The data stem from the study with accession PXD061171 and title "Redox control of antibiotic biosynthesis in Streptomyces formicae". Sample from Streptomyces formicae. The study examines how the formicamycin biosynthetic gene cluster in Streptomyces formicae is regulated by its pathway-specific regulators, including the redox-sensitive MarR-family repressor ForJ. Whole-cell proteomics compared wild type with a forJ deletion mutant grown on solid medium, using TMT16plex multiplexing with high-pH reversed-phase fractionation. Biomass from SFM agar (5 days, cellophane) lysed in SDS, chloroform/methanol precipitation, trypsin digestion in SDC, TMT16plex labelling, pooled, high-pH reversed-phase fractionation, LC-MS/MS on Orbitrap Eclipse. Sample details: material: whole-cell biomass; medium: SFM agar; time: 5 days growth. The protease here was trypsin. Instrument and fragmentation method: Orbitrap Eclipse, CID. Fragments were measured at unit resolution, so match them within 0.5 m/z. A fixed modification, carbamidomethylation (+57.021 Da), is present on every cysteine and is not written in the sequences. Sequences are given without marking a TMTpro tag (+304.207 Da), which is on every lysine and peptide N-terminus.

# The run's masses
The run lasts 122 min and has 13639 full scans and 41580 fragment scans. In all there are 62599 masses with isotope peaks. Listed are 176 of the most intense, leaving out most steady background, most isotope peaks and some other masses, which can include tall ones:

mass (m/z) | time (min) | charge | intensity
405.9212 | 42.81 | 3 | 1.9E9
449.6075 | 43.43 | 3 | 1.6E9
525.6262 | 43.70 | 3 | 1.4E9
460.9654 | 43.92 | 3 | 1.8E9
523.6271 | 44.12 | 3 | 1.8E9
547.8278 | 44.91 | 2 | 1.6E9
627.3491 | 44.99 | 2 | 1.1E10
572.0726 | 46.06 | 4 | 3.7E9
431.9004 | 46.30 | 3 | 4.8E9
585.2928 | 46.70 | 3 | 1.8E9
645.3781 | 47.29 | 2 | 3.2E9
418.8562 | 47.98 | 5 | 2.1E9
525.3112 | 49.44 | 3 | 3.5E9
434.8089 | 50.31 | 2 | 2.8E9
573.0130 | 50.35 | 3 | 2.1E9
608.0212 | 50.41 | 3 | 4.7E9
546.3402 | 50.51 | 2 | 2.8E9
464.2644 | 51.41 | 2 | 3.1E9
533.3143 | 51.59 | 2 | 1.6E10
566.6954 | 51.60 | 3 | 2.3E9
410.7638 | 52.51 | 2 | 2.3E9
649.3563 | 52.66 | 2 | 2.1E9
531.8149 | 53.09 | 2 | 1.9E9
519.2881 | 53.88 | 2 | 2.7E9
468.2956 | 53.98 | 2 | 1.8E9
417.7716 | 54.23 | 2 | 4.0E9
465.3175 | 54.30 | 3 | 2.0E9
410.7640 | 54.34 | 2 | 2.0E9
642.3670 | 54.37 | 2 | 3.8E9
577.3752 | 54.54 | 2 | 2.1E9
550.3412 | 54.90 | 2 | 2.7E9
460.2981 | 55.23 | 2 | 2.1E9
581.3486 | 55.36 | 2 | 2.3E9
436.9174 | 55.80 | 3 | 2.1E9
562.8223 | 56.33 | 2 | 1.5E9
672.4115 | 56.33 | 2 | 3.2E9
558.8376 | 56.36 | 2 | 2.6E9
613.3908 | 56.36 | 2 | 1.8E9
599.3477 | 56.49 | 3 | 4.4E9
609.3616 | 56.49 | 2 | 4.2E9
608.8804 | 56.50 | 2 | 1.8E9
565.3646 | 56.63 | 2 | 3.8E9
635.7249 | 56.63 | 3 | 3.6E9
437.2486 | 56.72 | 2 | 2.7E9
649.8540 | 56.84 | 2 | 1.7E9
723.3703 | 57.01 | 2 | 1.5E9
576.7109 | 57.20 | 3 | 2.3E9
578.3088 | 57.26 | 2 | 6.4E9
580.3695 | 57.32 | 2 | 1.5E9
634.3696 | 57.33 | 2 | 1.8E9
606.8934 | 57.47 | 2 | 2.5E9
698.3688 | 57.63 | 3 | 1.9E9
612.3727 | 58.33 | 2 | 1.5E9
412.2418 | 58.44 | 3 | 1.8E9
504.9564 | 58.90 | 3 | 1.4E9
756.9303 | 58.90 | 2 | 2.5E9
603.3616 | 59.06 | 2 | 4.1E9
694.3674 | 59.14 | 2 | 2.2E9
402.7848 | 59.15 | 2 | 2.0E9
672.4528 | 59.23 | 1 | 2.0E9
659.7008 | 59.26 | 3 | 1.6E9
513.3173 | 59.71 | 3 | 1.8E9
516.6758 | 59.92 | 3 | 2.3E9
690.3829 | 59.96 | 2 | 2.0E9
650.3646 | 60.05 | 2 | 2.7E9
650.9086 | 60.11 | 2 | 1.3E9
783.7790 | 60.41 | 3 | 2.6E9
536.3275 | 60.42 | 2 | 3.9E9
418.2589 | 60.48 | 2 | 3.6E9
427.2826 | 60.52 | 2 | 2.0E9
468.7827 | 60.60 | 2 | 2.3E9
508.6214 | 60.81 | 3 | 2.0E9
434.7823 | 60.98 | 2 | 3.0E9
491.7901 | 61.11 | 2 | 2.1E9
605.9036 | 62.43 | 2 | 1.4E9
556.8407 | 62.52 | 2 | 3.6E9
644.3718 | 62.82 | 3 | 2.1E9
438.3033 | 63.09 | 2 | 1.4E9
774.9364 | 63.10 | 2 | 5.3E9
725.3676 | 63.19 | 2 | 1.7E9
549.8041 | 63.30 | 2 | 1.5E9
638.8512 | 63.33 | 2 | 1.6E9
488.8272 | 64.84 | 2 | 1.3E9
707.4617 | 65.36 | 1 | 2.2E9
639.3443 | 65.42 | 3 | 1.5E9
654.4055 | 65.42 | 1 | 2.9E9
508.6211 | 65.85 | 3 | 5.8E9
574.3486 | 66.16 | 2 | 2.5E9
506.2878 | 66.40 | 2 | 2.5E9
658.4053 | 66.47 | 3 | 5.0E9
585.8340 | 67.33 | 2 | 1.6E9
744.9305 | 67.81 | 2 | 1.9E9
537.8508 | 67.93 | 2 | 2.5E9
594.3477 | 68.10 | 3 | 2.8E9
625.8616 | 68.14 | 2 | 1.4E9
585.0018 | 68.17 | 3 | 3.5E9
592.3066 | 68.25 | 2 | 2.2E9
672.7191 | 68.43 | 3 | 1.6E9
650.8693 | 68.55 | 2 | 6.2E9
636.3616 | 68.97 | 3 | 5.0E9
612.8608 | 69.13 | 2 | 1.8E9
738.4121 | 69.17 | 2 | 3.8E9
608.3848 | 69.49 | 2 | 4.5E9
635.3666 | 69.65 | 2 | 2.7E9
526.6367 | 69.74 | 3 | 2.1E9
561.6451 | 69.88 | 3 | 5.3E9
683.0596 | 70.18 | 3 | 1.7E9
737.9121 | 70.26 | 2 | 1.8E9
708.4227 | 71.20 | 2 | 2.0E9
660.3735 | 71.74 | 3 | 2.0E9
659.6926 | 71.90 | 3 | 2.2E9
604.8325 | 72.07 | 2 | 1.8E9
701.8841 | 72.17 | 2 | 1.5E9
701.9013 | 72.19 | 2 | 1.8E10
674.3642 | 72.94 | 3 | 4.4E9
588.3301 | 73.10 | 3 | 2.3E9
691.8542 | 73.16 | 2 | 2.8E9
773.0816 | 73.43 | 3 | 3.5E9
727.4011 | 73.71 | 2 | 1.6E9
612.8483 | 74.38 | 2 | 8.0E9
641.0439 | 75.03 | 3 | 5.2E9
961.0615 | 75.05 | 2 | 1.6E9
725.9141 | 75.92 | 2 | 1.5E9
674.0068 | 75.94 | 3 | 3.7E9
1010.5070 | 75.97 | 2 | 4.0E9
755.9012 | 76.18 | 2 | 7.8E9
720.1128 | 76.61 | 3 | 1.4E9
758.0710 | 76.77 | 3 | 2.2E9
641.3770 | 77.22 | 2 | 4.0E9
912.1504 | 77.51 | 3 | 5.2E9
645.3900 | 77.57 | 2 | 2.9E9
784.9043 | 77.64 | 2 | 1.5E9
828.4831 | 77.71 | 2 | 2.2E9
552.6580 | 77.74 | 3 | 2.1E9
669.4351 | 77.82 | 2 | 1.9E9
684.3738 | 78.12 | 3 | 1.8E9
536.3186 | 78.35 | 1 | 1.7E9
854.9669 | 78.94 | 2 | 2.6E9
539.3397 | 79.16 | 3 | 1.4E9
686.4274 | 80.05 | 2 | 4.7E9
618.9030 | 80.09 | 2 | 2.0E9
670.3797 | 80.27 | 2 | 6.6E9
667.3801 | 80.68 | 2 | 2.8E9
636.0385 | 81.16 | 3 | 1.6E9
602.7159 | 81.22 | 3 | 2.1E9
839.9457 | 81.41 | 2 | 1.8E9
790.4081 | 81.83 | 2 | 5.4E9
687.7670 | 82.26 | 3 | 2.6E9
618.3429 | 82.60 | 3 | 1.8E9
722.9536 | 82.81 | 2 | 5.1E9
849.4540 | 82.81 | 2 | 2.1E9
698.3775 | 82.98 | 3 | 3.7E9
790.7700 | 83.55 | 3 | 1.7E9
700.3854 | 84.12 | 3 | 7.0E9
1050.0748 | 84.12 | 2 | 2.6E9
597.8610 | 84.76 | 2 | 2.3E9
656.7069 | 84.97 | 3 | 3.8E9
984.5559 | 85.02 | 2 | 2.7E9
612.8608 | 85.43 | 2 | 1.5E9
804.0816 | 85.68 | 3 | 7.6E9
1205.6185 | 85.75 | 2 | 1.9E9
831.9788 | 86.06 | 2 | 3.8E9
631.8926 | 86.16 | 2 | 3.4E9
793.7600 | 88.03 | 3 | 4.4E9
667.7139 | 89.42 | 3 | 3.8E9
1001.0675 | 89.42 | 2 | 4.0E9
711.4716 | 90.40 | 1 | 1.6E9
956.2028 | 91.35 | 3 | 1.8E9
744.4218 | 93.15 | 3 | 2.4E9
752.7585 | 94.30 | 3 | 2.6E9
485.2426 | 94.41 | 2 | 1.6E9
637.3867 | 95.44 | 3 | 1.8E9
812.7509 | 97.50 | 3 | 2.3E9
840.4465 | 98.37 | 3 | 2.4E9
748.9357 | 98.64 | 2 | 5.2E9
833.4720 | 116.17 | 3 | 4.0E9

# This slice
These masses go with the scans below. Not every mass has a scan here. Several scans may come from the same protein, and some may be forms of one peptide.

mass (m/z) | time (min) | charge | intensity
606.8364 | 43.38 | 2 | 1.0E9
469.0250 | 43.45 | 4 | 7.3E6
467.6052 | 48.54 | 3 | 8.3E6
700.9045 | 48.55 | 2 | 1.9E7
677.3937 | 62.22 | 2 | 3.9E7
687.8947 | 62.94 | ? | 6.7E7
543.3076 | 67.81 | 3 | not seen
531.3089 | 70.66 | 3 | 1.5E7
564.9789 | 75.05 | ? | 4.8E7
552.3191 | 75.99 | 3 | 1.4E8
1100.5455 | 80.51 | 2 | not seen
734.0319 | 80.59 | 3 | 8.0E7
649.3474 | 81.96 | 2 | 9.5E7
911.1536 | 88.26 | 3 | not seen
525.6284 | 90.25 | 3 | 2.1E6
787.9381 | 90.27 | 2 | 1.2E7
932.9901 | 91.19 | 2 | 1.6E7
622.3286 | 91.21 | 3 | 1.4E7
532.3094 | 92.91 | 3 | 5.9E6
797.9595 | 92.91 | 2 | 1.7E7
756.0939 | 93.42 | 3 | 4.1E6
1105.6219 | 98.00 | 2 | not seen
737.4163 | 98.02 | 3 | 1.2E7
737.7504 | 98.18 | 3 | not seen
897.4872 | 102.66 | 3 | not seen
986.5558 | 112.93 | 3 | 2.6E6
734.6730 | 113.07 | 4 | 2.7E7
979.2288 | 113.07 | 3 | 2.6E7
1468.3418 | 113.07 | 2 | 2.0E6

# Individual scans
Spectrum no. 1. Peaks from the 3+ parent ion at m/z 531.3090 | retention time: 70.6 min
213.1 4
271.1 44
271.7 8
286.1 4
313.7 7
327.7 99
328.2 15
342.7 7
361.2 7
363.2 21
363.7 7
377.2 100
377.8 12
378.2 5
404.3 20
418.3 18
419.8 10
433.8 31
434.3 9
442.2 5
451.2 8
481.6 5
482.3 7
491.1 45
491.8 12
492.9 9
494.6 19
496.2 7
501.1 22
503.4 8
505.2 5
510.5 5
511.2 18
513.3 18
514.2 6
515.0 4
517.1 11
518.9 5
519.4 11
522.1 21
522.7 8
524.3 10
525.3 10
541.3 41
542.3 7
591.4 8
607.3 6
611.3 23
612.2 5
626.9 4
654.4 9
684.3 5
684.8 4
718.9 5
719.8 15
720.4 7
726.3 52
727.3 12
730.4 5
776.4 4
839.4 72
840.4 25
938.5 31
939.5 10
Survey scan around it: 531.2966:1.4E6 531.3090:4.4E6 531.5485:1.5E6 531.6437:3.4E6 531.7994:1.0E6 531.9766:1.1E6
Suggested sequence: VHLVIDSYVSR - 99%
Protein: Aspartyl/asparaginyl beta-hydroxylase-related dioxygenase (KY5_0479c, A0A291Q1V8)
Ion assignments: 271.1 -> b2^2+, 327.7 -> b3^2+, 361.2 -> y3, 363.7 -> y6^2+, 377.2 -> b4^2+, 404.3 -> b1, 433.8 -> b5^2+, 482.3 -> b6-H2O^2+, 491.1 -> b6^2+, 513.3 -> a2, 524.3 -> y4, 525.3 -> prec-H2O^3+, 541.3 -> b2, 542.3 -> b2 M+1, 611.3 -> y5, 612.2 -> y5 M+1, 654.4 -> b3, 726.3 -> y6, 727.3 -> y6 M+1, 839.4 -> y7, 840.4 -> y7 M+1, 938.5 -> y8, 939.5 -> y8 M+1

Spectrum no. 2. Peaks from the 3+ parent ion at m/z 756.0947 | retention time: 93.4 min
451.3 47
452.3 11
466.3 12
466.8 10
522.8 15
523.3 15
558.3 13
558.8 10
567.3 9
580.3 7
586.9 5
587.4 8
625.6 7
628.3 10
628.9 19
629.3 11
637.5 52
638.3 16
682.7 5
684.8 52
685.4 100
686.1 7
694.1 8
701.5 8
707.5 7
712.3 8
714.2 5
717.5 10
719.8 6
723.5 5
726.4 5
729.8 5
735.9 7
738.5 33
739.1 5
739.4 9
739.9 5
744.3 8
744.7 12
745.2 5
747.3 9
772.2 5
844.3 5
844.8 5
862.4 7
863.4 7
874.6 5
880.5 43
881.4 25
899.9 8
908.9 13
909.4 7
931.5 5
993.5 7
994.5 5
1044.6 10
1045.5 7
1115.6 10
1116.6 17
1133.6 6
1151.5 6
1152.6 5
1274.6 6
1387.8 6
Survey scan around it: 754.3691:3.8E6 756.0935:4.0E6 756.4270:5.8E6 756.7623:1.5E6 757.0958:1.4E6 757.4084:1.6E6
Suggested sequence: WAALQGLAGTIQDGEK - 99%
Protein: DUF177 domain-containing protein (KY5_5751, A0A291QGD8)
Ion assignments: 451.3 -> y1, 452.3 -> y1 M+1, 466.3 -> b6^2+, 522.8 -> b7^2+, 558.3 -> b8^2+, 567.3 -> y8-H2O^2+, 580.3 -> y2, 586.9 -> b9^2+, 628.3 -> b10-H2O^2+, 637.5 -> y3 or b10^2+, 684.8 -> b11-H2O^2+, 694.1 -> b11^2+, 862.4 -> y5-H2O, 874.6 -> b5, 880.5 -> y5, 881.4 -> y5 M+1, 899.9 -> b15-H2O^2+ or b15-NH3^2+, 908.9 -> b15^2+, 931.5 -> b6, 993.5 -> y6, 994.5 -> y6 M+1, 1044.6 -> b7, 1045.5 -> b7 M+1, 1115.6 -> b8, 1133.6 -> y8-H2O, 1151.5 -> y8, 1152.6 -> y8 M+1

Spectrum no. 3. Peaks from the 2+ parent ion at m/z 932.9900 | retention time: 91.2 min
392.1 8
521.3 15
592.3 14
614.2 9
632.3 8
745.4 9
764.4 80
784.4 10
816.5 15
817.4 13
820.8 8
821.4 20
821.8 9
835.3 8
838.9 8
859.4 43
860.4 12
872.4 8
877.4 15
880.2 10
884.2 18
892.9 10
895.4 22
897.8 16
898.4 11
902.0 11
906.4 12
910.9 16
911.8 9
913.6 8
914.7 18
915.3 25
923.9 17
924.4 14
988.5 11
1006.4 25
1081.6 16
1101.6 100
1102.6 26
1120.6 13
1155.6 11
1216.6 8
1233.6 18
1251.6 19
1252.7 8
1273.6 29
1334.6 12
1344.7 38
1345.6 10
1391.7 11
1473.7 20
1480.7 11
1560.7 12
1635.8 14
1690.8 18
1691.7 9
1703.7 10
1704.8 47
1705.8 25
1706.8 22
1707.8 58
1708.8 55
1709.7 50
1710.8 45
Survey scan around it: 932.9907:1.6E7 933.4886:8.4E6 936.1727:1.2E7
Suggested sequence: SEAGDIENLTGWLR - 99%
Protein: Putative RNA polymerase sigma factor (KY5_6132, A0A291QH63)
Ion assignments: 392.1 -> b1, 521.3 -> b2, 592.3 -> b3, 632.3 -> y5, 745.4 -> y6, 764.4 -> b5, 859.4 -> y7, 860.4 -> y7 M+1, 877.4 -> b6, 923.9 -> prec-H2O^2+, 988.5 -> y8 or b7-H2O, 1006.4 -> b7, 1101.6 -> y9, 1102.6 -> y9 M+1, 1120.6 -> b8, 1216.6 -> y10, 1233.6 -> b9, 1273.6 -> y11, 1334.6 -> b10, 1344.7 -> y12, 1345.6 -> y12 M+1, 1391.7 -> b11, 1473.7 -> y13, 1560.7 -> b12-NH3, 1690.8 -> b13, 1691.7 -> b13 M+1

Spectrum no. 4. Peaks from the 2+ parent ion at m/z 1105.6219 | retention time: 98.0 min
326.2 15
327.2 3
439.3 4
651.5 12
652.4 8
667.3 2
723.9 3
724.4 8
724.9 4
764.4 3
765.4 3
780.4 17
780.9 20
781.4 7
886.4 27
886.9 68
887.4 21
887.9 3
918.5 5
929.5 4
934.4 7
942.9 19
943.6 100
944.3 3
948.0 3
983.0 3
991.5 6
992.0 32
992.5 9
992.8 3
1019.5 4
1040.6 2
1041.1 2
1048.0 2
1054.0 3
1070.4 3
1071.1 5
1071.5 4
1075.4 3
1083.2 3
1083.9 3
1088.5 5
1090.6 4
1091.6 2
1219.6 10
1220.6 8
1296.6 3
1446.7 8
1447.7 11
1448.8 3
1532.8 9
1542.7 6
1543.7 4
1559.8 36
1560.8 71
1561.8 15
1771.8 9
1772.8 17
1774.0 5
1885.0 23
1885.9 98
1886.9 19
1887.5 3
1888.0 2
Suggested sequence: REGSALTAEGGLLPDLPPL - 99%
Protein: Maleylpyruvate isomerase, mycothiol-dependent (KY5_1889, A0A291Q5Z9)
Ion assignments: 326.2 -> y3, 439.3 -> y4, 651.5 -> y6, 723.9 -> b12^2+, 764.4 -> y7, 780.9 -> b13^2+, 886.9 -> b15^2+, 918.5 -> b6, 934.4 -> y9, 942.9 -> b16^2+, 992.0 -> b17^2+, 1019.5 -> b7, 1090.6 -> b8, 1091.6 -> b8 M+1, 1219.6 -> b9, 1220.6 -> b9 M+1, 1446.7 -> b12, 1542.7 -> b13-NH3, 1543.7 -> b13-NH3 M+1, 1559.8 -> b13, 1771.8 -> b15, 1885.0 -> b16

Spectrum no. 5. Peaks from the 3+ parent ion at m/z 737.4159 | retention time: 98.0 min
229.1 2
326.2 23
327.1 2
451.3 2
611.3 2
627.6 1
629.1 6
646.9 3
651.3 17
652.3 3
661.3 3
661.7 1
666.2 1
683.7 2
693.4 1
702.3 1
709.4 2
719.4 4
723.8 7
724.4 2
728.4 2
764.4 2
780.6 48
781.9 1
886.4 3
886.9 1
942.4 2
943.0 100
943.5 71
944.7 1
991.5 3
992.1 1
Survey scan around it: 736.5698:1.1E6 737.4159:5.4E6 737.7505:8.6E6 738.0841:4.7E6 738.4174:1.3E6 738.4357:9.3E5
The same neutral mass as scan 4, in a different charge state and at about the same time. Shared peaks include scan 4's b12^2+, b13^2+, b16^2+, y3, y6 and y7.
Suggested sequence: REGSALTAEGGLLPDLPPL - 90%
Protein: Maleylpyruvate isomerase, mycothiol-dependent (KY5_1889, A0A291Q5Z9)
Ion assignments: 229.1 -> y2, 326.2 -> y3, 651.3 -> y6, 652.3 -> y6 M+1, 723.8 -> b12^2+, 764.4 -> y7, 780.6 -> b13^2+, 886.4 -> b15^2+, 943.0 -> b16^2+

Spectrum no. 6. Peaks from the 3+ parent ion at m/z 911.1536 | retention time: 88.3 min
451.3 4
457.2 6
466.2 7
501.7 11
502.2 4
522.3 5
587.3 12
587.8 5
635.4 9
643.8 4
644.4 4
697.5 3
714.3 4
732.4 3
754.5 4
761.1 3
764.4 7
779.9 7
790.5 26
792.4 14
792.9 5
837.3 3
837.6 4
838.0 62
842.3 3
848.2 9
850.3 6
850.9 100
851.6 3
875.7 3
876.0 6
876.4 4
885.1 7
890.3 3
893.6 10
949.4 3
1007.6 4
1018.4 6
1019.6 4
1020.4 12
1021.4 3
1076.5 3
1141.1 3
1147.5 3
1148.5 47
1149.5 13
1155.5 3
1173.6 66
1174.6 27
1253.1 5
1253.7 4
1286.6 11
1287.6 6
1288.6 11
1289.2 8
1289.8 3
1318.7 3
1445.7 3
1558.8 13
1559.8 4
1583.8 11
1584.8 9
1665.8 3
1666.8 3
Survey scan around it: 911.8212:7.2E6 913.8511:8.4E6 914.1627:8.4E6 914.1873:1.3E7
Suggested sequence: LNNDSTAQPSLLPGWTVGHVLAH - 99%
Protein: Maleylpyruvate isomerase, mycothiol-dependent (KY5_1889, A0A291Q5Z9)
Ion assignments: 587.3 -> y11^2+, 643.8 -> y12^2+, 732.4 -> y7, 779.9 -> b12^2+, 792.4 -> y15^2+, 949.4 -> b6, 1020.4 -> b7, 1021.4 -> b7 M+1, 1076.5 -> y10, 1148.5 -> b8, 1149.5 -> b8 M+1, 1155.5 -> y11-H2O, 1173.6 -> y11, 1174.6 -> y11 M+1, 1253.1 -> b21^2+, 1286.6 -> y12, 1287.6 -> y12 M+1, 1288.6 -> b22^2+, 1445.7 -> b11, 1558.8 -> b12, 1559.8 -> b12 M+1, 1583.8 -> y15, 1584.8 -> y15 M+1

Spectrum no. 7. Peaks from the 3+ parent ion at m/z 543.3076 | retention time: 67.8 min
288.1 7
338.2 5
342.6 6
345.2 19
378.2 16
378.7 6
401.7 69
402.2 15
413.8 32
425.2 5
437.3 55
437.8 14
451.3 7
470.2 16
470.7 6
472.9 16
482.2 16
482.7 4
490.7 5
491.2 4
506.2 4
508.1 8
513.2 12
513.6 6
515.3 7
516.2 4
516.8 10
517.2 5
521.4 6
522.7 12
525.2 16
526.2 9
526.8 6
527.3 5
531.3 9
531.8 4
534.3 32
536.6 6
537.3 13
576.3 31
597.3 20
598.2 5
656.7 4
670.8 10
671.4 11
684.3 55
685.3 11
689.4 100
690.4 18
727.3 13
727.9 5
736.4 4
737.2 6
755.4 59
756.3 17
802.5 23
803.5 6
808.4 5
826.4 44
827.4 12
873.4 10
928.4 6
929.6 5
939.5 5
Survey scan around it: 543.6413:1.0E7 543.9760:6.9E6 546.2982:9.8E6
Suggested sequence: AAELLAASDGHLR - 99%
Protein: N-acetylmuramic acid 6-phosphate etherase (murQ, A0A291QAZ4)
Ion assignments: 288.1 -> y2, 342.6 -> y6^2+, 378.2 -> y7^2+, 401.7 -> b5^2+, 413.8 -> y8^2+, 425.2 -> y3, 437.3 -> b6^2+, 470.2 -> y9^2+, 472.9 -> b7^2+, 482.2 -> y4, 516.8 -> b8^2+, 526.8 -> y10^2+, 537.3 -> prec-H2O^3+, 576.3 -> b3, 597.3 -> y5, 598.2 -> y5 M+1, 670.8 -> b11^2+, 684.3 -> y6, 685.3 -> y6 M+1, 689.4 -> b4, 690.4 -> b4 M+1, 727.3 -> b12^2+, 755.4 -> y7, 756.3 -> y7 M+1, 802.5 -> b5, 803.5 -> b5 M+1, 808.4 -> y8-H2O, 826.4 -> y8, 827.4 -> y8 M+1, 873.4 -> b6, 939.5 -> y9

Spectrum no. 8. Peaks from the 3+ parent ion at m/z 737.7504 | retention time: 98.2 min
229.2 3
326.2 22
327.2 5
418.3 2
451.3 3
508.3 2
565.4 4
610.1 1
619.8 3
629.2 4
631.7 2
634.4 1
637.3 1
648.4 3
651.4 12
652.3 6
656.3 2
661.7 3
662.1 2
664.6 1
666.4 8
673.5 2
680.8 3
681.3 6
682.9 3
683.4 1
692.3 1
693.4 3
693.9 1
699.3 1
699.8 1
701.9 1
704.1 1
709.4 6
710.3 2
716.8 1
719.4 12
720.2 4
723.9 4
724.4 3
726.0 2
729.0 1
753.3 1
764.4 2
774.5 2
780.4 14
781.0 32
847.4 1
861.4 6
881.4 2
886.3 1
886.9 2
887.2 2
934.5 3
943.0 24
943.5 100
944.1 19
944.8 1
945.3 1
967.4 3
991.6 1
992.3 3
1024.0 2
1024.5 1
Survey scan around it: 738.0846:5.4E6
Suggested sequence: REGSALTAEGGLLPDLPPL at M+1 - 90%
Protein: Maleylpyruvate isomerase, mycothiol-dependent (KY5_1889, A0A291Q5Z9)
Ion assignments: 229.2 -> y2, 326.2 -> y3, 651.4 -> y6, 652.3 -> y6 M+1, 723.9 -> b12^2+, 764.4 -> y7, 780.4 -> b13^2+, 934.5 -> y9, 943.5 -> b16^2+

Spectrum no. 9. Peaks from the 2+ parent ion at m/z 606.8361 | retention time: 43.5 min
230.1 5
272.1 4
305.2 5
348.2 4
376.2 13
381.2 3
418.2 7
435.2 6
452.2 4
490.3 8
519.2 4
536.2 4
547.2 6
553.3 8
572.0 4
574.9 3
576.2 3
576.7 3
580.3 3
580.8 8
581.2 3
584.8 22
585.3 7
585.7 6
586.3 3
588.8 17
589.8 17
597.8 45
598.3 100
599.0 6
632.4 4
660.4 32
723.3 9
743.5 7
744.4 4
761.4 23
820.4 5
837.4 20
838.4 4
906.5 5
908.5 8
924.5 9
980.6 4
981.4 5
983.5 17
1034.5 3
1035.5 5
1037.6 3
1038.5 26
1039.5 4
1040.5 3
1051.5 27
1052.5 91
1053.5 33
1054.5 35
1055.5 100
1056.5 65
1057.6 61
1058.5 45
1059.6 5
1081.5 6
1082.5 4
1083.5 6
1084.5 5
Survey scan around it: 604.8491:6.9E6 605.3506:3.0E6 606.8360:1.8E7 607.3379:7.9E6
Suggested sequence: ANGITYNR - 99%
Protein: Large ribosomal subunit protein bL20 (rplT, A0A291Q4I2)
Ion assignments: 272.1 -> y2-NH3, 348.2 -> a1, 376.2 -> b1, 435.2 -> y3-NH3, 452.2 -> y3, 490.3 -> b2, 519.2 -> a3, 536.2 -> y4-NH3, 547.2 -> b3, 553.3 -> y4, 597.8 -> prec-H2O^2+, 632.4 -> a4, 660.4 -> b4, 723.3 -> y6, 743.5 -> b5-H2O, 761.4 -> b5, 820.4 -> y7-NH3, 837.4 -> y7, 838.4 -> y7 M+1, 906.5 -> b6-H2O, 924.5 -> b6, 1038.5 -> b7, 1039.5 -> b7 M+1

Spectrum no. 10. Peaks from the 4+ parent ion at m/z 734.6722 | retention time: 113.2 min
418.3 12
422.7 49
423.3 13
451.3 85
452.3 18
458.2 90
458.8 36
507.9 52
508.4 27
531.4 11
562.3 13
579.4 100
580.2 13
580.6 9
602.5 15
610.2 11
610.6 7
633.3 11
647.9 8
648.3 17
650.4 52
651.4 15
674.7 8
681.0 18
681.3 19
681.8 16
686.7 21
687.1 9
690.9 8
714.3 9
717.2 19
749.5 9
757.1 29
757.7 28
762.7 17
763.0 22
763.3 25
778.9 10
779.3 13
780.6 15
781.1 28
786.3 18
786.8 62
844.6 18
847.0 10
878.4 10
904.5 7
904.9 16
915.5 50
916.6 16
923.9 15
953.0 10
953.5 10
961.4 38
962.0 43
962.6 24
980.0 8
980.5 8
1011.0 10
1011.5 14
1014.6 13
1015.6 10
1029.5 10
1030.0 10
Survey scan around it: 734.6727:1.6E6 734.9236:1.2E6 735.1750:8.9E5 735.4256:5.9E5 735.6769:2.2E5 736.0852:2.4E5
Suggested sequence: ILAELAVNDQNAFAALVEVAQK - 99%
Protein: Large ribosomal subunit protein bL20 (rplT, A0A291Q4I2)
Ion assignments: 418.3 -> b1, 451.3 -> y1, 452.3 -> y1 M+1, 507.9 -> b7^2+, 531.4 -> b2, 562.3 -> y2-NH3, 579.4 -> y2, 580.2 -> y2 M+1, 602.5 -> b3, 650.4 -> y3, 651.4 -> y3 M+1, 749.5 -> y4, 844.6 -> b5, 847.0 -> y13^2+, 878.4 -> y5, 904.5 -> y14^2+, 915.5 -> b6, 916.6 -> b6 M+1, 962.0 -> y15^2+, 980.0 -> b16^2+, 1011.0 -> y16^2+, 1014.6 -> b7, 1015.6 -> b7 M+1, 1029.5 -> b17^2+

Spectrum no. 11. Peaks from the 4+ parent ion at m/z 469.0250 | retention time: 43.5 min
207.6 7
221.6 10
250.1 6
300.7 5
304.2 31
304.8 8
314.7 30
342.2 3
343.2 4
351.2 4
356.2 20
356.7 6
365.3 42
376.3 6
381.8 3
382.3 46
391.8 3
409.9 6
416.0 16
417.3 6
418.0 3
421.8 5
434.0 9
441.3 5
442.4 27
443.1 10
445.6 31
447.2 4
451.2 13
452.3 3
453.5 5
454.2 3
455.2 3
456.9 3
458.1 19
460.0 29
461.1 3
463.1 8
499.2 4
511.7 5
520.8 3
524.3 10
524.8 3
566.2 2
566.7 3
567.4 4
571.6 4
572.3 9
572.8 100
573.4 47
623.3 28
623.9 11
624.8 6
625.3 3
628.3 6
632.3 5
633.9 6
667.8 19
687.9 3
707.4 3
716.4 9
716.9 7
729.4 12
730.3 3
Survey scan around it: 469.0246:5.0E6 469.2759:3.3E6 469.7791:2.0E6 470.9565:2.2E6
Suggested sequence: HGETPLTPEKR - 99%
Protein: Phosphoglycerate mutase family (KY5_2358c, A0A291Q780)
Ion assignments: 221.6 -> b1^2+, 304.2 -> y2^2+, 314.7 -> b3^2+, 365.3 -> b4^2+, 382.3 -> y7^3+, 416.0 -> y8^3+, 442.4 -> b1, 499.2 -> b2, 524.3 -> y6^2+, 572.8 -> y7^2+, 623.3 -> y8^2+, 628.3 -> b3, 716.4 -> y10^2+, 729.4 -> b4, 730.3 -> b4 M+1

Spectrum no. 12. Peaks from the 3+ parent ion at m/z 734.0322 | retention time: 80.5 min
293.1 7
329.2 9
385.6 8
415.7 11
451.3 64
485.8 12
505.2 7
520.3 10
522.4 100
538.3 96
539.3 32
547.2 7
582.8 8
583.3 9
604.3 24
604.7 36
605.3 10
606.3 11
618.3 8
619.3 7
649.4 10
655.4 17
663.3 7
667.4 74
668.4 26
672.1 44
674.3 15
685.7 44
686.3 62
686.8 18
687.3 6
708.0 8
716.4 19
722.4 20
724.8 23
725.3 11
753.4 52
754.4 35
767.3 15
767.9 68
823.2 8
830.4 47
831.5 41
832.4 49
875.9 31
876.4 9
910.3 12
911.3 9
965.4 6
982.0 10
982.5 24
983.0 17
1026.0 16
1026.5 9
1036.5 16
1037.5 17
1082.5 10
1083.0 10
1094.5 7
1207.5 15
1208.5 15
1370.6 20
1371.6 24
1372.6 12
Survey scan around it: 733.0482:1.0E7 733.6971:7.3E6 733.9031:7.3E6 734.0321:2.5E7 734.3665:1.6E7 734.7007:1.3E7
Suggested sequence: DWFPDAGGGYYESK - 99%
Protein: Purple acid phosphatase/fibronectin domain protein (KY5_7861, A0A291QME8)
Ion assignments: 415.7 -> y4^2+, 451.3 -> y1, 520.3 -> y2-H2O, 538.3 -> y2, 539.3 -> y2 M+1, 547.2 -> b7^2+, 582.8 -> y8^2+, 604.7 -> b9^2+, 606.3 -> b2, 618.3 -> y9^2+, 649.4 -> y3-H2O, 667.4 -> y3, 668.4 -> y3 M+1, 686.3 -> b10^2+, 724.8 -> y11^2+, 725.3 -> a3, 753.4 -> b3, 767.3 -> b11^2+, 830.4 -> y4, 875.9 -> b13^2+, 965.4 -> b5, 1036.5 -> b6, 1207.5 -> b9, 1370.6 -> b10

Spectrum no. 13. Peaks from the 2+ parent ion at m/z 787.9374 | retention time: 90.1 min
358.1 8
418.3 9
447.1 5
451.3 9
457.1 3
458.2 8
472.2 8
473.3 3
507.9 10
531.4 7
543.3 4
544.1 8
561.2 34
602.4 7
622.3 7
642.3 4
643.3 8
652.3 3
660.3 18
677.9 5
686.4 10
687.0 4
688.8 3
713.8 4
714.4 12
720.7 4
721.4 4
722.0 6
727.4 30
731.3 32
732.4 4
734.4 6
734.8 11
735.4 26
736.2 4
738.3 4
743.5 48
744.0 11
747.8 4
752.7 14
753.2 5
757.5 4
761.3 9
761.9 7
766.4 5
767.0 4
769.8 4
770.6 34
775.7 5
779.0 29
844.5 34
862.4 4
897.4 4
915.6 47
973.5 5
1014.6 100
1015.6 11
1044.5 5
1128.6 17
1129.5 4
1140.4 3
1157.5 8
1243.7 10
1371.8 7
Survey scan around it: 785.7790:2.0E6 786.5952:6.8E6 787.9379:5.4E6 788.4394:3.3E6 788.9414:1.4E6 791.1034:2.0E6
Compared with scan 10, the neutral mass is about 1360.80 Da lighter. Shared peaks include scan 10's b1, b2, b3, b6 and b7.
Suggested sequence: ILAELAVNDQNA - 99%
Protein: Large ribosomal subunit protein bL20 (rplT, A0A291Q4I2)
Ion assignments: 418.3 -> b1, 447.1 -> y4, 531.4 -> b2, 543.3 -> y5-H2O, 544.1 -> y5-NH3, 561.2 -> y5, 602.4 -> b3, 642.3 -> y6-H2O, 643.3 -> y6-NH3, 660.3 -> y6, 714.4 -> b4-NH3 or y7-NH3, 731.3 -> y7, 732.4 -> y7 M+1, 779.0 -> prec-H2O^2+, 844.5 -> b5 or y8, 915.6 -> b6, 973.5 -> y9, 1014.6 -> b7, 1015.6 -> b7 M+1, 1044.5 -> y10, 1128.6 -> b8, 1129.5 -> b8 M+1, 1243.7 -> b9, 1371.8 -> b10

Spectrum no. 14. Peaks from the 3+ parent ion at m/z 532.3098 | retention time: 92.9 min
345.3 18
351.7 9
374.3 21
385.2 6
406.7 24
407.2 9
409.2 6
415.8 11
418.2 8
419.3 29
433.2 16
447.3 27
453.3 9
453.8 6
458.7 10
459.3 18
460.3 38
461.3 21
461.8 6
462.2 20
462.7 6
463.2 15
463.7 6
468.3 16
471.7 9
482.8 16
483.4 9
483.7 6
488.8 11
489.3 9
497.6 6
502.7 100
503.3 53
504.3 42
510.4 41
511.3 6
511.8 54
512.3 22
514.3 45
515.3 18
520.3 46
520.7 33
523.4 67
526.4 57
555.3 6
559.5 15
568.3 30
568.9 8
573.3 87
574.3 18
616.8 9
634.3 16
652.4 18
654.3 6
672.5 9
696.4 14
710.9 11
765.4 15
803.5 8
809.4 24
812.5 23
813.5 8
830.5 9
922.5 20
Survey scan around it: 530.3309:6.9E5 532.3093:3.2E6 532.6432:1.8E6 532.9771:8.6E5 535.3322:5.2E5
Suggested sequence: YPSLGTVLDGLR - 99%
Protein: Cell division protein FtsI [Peptidoglycan synthetase] (KY5_3357, A0A291QA78)
Ion assignments: 345.3 -> y3, 415.8 -> y8^2+, 460.3 -> y4, 468.3 -> b1, 502.7 -> b7-H2O^2+, 511.8 -> b7^2+, 526.4 -> prec-H2O^3+, 568.3 -> b8^2+, 573.3 -> y5, 574.3 -> y5 M+1, 634.3 -> b3-H2O, 652.4 -> b3, 672.5 -> y6, 710.9 -> b11^2+, 765.4 -> b4, 830.5 -> y8

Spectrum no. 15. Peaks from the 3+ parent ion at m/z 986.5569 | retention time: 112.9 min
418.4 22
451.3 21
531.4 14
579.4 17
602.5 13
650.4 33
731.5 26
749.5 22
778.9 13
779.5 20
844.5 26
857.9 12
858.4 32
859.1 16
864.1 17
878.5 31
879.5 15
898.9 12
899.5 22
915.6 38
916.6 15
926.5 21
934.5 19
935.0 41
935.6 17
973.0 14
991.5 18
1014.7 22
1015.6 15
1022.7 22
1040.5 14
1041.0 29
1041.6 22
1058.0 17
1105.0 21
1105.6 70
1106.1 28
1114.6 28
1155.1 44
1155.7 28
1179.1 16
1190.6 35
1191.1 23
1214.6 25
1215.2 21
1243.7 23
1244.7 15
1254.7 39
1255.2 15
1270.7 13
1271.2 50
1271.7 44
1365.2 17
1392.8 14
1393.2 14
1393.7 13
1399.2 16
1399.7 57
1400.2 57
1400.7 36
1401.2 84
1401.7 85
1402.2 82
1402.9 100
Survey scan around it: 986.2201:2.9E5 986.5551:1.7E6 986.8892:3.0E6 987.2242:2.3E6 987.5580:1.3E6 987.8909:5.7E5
Suggested sequence: not identified

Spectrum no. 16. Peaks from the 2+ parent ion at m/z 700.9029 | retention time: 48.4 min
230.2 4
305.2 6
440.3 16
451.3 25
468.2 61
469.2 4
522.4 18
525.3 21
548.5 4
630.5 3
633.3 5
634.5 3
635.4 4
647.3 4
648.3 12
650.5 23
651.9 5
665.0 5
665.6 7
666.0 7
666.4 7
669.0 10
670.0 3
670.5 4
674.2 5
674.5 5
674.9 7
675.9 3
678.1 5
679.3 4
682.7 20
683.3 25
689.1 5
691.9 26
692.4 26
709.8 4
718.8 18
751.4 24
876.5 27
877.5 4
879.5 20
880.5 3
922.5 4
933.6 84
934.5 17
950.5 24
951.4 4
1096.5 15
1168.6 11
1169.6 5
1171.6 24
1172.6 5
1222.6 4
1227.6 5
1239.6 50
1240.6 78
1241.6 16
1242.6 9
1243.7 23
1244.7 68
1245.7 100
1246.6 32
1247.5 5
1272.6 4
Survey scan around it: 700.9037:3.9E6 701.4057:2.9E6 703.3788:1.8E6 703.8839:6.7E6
Suggested sequence: YGPEQAK - 98%
Protein: Oligopeptide ABC transporter, periplasmic oligopeptide-binding protein OppA (KY5_0067, A0A291Q0Q4)
Ion assignments: 440.3 -> a1, 451.3 -> y1, 468.2 -> b1, 469.2 -> b1 M+1, 522.4 -> y2, 525.3 -> b2, 633.3 -> y3-NH3, 650.5 -> y3, 691.9 -> prec-H2O^2+, 751.4 -> b4, 876.5 -> y5, 877.5 -> y5 M+1, 879.5 -> b5, 880.5 -> b5 M+1, 922.5 -> a6, 933.6 -> y6, 934.5 -> y6 M+1, 950.5 -> b6, 951.4 -> b6 M+1

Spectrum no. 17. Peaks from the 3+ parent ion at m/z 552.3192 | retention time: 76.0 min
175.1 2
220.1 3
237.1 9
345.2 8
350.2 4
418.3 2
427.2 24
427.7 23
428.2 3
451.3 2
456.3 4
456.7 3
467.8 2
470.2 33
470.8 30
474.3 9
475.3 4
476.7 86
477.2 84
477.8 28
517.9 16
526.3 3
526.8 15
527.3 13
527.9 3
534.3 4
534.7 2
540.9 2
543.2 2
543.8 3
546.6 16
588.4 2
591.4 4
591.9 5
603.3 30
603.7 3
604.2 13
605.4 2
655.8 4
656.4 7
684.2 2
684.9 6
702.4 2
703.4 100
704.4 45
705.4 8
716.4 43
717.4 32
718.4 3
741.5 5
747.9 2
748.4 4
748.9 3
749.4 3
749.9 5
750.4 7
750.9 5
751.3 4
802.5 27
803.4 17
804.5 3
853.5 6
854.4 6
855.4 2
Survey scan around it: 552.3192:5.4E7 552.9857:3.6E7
Suggested sequence: LGLDVHLEEGLR - 99%
Protein: Phosphoglycerate mutase family (KY5_2358c, A0A291Q780)
Ion assignments: 175.1 -> y1, 345.2 -> y3, 418.3 -> b1, 427.2 -> y7^2+, 456.3 -> y4-H2O, 470.2 -> b6^2+, 474.3 -> y4, 476.7 -> y8^2+, 517.9 -> b7-H2O^2+, 526.8 -> b7^2+, 534.3 -> y9^2+, 546.6 -> prec-H2O^3+, 588.4 -> b3, 603.3 -> y5, 703.4 -> b4, 704.4 -> b4 M+1, 716.4 -> y6, 802.5 -> b5, 803.4 -> b5 M+1, 853.5 -> y7

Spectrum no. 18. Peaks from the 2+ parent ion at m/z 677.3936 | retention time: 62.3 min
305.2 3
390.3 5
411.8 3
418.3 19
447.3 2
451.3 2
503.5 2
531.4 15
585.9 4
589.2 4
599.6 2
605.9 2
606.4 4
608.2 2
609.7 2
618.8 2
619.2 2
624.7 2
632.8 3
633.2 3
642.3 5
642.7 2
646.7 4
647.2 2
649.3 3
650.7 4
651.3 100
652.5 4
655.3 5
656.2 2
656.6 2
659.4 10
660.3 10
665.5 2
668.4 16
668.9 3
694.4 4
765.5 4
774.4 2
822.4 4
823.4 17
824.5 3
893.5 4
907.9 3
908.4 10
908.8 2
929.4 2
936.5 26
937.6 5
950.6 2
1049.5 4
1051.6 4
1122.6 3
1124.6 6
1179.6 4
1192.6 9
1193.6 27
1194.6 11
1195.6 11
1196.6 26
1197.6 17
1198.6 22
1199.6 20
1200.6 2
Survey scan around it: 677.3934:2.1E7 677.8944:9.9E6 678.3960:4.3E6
Suggested sequence: LIYAGAGTAGR - 99%
Protein: N-acetylmuramic acid 6-phosphate etherase (murQ, A0A291QAZ4)
Ion assignments: 390.3 -> a1, 418.3 -> b1, 531.4 -> b2, 589.2 -> y7, 642.3 -> y8-H2O, 660.3 -> y8, 668.4 -> prec-H2O^2+, 694.4 -> b3, 765.5 -> b4, 822.4 -> b5, 823.4 -> y9, 824.5 -> y9 M+1, 893.5 -> b6, 936.5 -> y10, 937.6 -> y10 M+1, 950.6 -> b7, 1051.6 -> b8, 1122.6 -> b9, 1179.6 -> b10

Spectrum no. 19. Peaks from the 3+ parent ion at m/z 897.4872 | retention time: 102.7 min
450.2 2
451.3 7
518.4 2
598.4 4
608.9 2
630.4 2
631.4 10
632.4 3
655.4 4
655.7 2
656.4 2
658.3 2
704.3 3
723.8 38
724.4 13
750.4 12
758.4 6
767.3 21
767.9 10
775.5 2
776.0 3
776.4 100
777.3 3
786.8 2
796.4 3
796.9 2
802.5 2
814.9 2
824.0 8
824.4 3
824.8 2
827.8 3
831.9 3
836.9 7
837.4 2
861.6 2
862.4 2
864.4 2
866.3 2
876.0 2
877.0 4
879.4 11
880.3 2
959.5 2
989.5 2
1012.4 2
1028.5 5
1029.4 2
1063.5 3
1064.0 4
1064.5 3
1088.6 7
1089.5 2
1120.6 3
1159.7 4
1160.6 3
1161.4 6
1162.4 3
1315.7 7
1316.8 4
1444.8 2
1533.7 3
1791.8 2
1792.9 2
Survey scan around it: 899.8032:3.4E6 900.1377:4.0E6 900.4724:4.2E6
Suggested sequence: NVIPNFVAGVEM[Oxidation]AEPFGFK - 90%
Protein: Radical SAM protein (KY5_7297, A0A291QLJ1)
Ion assignments: 450.2 -> y5^2+, 451.3 -> y1, 518.4 -> b2, 598.4 -> y2, 608.9 -> b9^2+, 631.4 -> b3, 632.4 -> b3 M+1, 655.4 -> y3, 658.3 -> b10^2+, 796.4 -> b12^2+, 802.5 -> y4, 824.4 -> b5-H2O, 831.9 -> b13^2+, 989.5 -> b6, 1028.5 -> y6, 1029.4 -> y6 M+1, 1088.6 -> b7, 1089.5 -> b7 M+1, 1120.6 -> b18^2+, 1159.7 -> b8, 1160.6 -> b8 M+1, 1315.7 -> b10, 1316.8 -> b10 M+1, 1444.8 -> b11, 1791.8 -> b14, 1792.9 -> b14 M+1

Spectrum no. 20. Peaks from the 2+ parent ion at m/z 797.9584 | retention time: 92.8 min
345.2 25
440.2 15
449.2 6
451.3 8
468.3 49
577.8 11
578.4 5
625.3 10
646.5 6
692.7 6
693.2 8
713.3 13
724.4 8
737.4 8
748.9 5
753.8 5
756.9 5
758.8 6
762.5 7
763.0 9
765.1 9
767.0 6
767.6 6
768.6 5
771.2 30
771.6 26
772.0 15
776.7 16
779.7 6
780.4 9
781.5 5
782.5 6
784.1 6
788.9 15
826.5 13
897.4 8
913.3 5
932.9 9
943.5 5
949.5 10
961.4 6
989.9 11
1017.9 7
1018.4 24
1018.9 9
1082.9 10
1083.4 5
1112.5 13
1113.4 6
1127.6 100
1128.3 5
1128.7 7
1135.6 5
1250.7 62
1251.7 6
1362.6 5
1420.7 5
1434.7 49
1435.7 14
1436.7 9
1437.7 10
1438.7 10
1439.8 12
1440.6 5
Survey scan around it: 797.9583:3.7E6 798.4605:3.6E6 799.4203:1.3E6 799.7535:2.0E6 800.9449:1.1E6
Suggested sequence: YPSLGTVLDGLR - 95%
Protein: Cell division protein FtsI [Peptidoglycan synthetase] (KY5_3357, A0A291QA78)
Ion assignments: 345.2 -> y3, 440.2 -> a1, 468.3 -> b1, 737.4 -> a4, 788.9 -> prec-H2O^2+, 943.5 -> y9, 1127.6 -> y11, 1135.6 -> b8, 1250.7 -> b9, 1251.7 -> b9 M+1, 1420.7 -> b11

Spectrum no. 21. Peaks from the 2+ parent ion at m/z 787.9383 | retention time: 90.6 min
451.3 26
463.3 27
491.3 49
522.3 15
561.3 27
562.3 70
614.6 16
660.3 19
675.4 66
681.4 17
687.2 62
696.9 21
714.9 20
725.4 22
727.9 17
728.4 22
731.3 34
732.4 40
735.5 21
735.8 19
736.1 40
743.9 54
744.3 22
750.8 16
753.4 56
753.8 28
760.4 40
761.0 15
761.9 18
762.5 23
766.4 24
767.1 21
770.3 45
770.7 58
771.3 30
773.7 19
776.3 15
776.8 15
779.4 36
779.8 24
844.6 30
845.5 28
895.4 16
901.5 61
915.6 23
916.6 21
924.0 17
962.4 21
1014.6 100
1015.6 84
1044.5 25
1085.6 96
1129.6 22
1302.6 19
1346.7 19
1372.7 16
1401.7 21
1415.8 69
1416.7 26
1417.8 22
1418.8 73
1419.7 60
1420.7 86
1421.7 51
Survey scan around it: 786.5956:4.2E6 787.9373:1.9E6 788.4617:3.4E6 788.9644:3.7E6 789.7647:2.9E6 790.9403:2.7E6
Suggested sequence: ILAELAVNDQNA - 35%
Protein: Large ribosomal subunit protein bL20 (rplT, A0A291Q4I2), if the peptide is right
Ion assignments: 561.3 -> y5, 660.3 -> y6, 731.3 -> y7, 844.6 -> b5, 915.6 -> b6, 1014.6 -> b7, 1044.5 -> y10

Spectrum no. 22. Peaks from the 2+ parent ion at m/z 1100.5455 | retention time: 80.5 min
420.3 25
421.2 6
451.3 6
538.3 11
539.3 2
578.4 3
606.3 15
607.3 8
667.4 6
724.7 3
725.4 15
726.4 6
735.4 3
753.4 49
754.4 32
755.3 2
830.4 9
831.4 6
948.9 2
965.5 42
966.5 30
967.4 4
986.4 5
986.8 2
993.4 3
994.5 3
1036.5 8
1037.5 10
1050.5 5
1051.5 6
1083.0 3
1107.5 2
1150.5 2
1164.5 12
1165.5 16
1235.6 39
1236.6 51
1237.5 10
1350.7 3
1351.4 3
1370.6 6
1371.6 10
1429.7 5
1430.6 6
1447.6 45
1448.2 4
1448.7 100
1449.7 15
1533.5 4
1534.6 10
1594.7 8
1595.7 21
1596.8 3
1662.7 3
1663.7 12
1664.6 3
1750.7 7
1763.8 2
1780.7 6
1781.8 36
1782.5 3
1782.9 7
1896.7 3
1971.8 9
The same neutral mass as scan 12, at another charge and at about the same time. Recurring here: that scan's b3, b5, b6, b10, y1, y2, y3 and y4.
Suggested sequence: DWFPDAGGGYYESK - 99%
Protein: Purple acid phosphatase/fibronectin domain protein (KY5_7861, A0A291QME8)
Ion assignments: 420.3 -> b1, 421.2 -> b1 M+1, 451.3 -> y1, 538.3 -> y2, 539.3 -> y2 M+1, 578.4 -> a2, 606.3 -> b2, 607.3 -> b2 M+1, 667.4 -> y3, 725.4 -> a3, 735.4 -> b3-H2O, 753.4 -> b3, 830.4 -> y4, 831.4 -> y4 M+1, 965.5 -> b5, 966.5 -> b5 M+1, 993.4 -> y5, 1036.5 -> b6, 1050.5 -> y6, 1107.5 -> y7, 1150.5 -> b8, 1164.5 -> y8, 1235.6 -> y9, 1350.7 -> y10, 1370.6 -> b10, 1429.7 -> y11-H2O, 1430.6 -> y11-NH3, 1447.6 -> y11, 1533.5 -> b11, 1594.7 -> y12, 1662.7 -> b12, 1763.8 -> y13-NH3, 1780.7 -> y13

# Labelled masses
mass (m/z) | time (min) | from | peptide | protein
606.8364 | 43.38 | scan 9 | ANGITYNR | rplT
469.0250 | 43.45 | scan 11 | HGETPLTPEKR | Phosphoglycerate mutase family (A0A291Q780)
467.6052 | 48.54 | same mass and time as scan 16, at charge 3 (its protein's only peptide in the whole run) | YGPEQAK | Oligopeptide ABC transporter, periplasmic oligopeptide-binding protein OppA (A0A291Q0Q4) (rests on one peptide)
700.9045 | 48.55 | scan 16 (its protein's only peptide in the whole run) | YGPEQAK | Oligopeptide ABC transporter, periplasmic oligopeptide-binding protein OppA (A0A291Q0Q4) (rests on one peptide)
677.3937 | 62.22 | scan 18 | LIYAGAGTAGR | murQ
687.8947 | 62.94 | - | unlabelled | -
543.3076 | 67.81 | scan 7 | AAELLAASDGHLR | murQ
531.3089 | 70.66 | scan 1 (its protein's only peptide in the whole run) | VHLVIDSYVSR | Aspartyl/asparaginyl beta-hydroxylase-related dioxygenase (A0A291Q1V8) (rests on one peptide)
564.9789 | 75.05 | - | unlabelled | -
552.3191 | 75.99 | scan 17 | LGLDVHLEEGLR | Phosphoglycerate mutase family (A0A291Q780)
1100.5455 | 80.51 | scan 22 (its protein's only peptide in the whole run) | DWFPDAGGGYYESK | Purple acid phosphatase/fibronectin domain protein (A0A291QME8) (rests on one peptide)
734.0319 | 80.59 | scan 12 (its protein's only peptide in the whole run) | DWFPDAGGGYYESK | Purple acid phosphatase/fibronectin domain protein (A0A291QME8) (rests on one peptide)
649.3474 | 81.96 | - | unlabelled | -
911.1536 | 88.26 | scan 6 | LNNDSTAQPSLLPGWTVGHVLAH | Maleylpyruvate isomerase, mycothiol-dependent (A0A291Q5Z9)
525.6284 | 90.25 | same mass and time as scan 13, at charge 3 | ILAELAVNDQNA | rplT
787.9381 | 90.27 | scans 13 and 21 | ILAELAVNDQNA | rplT
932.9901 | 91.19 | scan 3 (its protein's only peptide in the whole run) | SEAGDIENLTGWLR | Putative RNA polymerase sigma factor (A0A291QH63) (rests on one peptide)
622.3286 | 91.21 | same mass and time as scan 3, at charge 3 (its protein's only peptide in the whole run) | SEAGDIENLTGWLR | Putative RNA polymerase sigma factor (A0A291QH63) (rests on one peptide)
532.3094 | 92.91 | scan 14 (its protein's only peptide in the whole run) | YPSLGTVLDGLR | Cell division protein FtsI [Peptidoglycan synthetase] (A0A291QA78) (rests on one peptide)
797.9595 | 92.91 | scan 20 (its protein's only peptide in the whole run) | YPSLGTVLDGLR | Cell division protein FtsI [Peptidoglycan synthetase] (A0A291QA78) (rests on one peptide)
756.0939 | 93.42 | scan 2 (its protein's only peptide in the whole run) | WAALQGLAGTIQDGEK | DUF177 domain-containing protein (A0A291QGD8) (rests on one peptide)
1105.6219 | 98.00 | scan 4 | REGSALTAEGGLLPDLPPL | Maleylpyruvate isomerase, mycothiol-dependent (A0A291Q5Z9)
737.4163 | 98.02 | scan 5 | REGSALTAEGGLLPDLPPL | Maleylpyruvate isomerase, mycothiol-dependent (A0A291Q5Z9)
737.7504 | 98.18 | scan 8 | REGSALTAEGGLLPDLPPL at M+1 | Maleylpyruvate isomerase, mycothiol-dependent (A0A291Q5Z9)
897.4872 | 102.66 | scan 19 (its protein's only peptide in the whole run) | NVIPNFVAGVEM[Oxidation]AEPFGFK | Radical SAM protein (A0A291QLJ1) (rests on one peptide)
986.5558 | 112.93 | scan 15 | unlabelled | -
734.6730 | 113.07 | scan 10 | ILAELAVNDQNAFAALVEVAQK | rplT
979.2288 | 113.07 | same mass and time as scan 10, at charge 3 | ILAELAVNDQNAFAALVEVAQK | rplT
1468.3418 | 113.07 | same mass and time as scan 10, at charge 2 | ILAELAVNDQNAFAALVEVAQK | rplT

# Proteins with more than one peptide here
- Scans 4, 5, 6 and 8: 2 peptides of Maleylpyruvate isomerase, mycothiol-dependent (KY5_1889, A0A291Q5Z9). These scans cover residues 58-80 and 242-260 of its 260 residues.
- Scans 7 and 18: 2 peptides of N-acetylmuramic acid 6-phosphate etherase (murQ, A0A291QAZ4). These scans cover residues 90-100 and 306-318 of its 328 residues.
- Scans 9, 10 and 13: 3 peptides of Large ribosomal subunit protein bL20 (rplT, A0A291Q4I2). These scans cover residues 71-78 and 94-115 of its 128 residues. Scan 21 may belong here too.
- Scans 11 and 17: 2 peptides of Phosphoglycerate mutase family (KY5_2358c, A0A291Q780). These scans cover residues 221-231 and 285-296 of its 416 residues.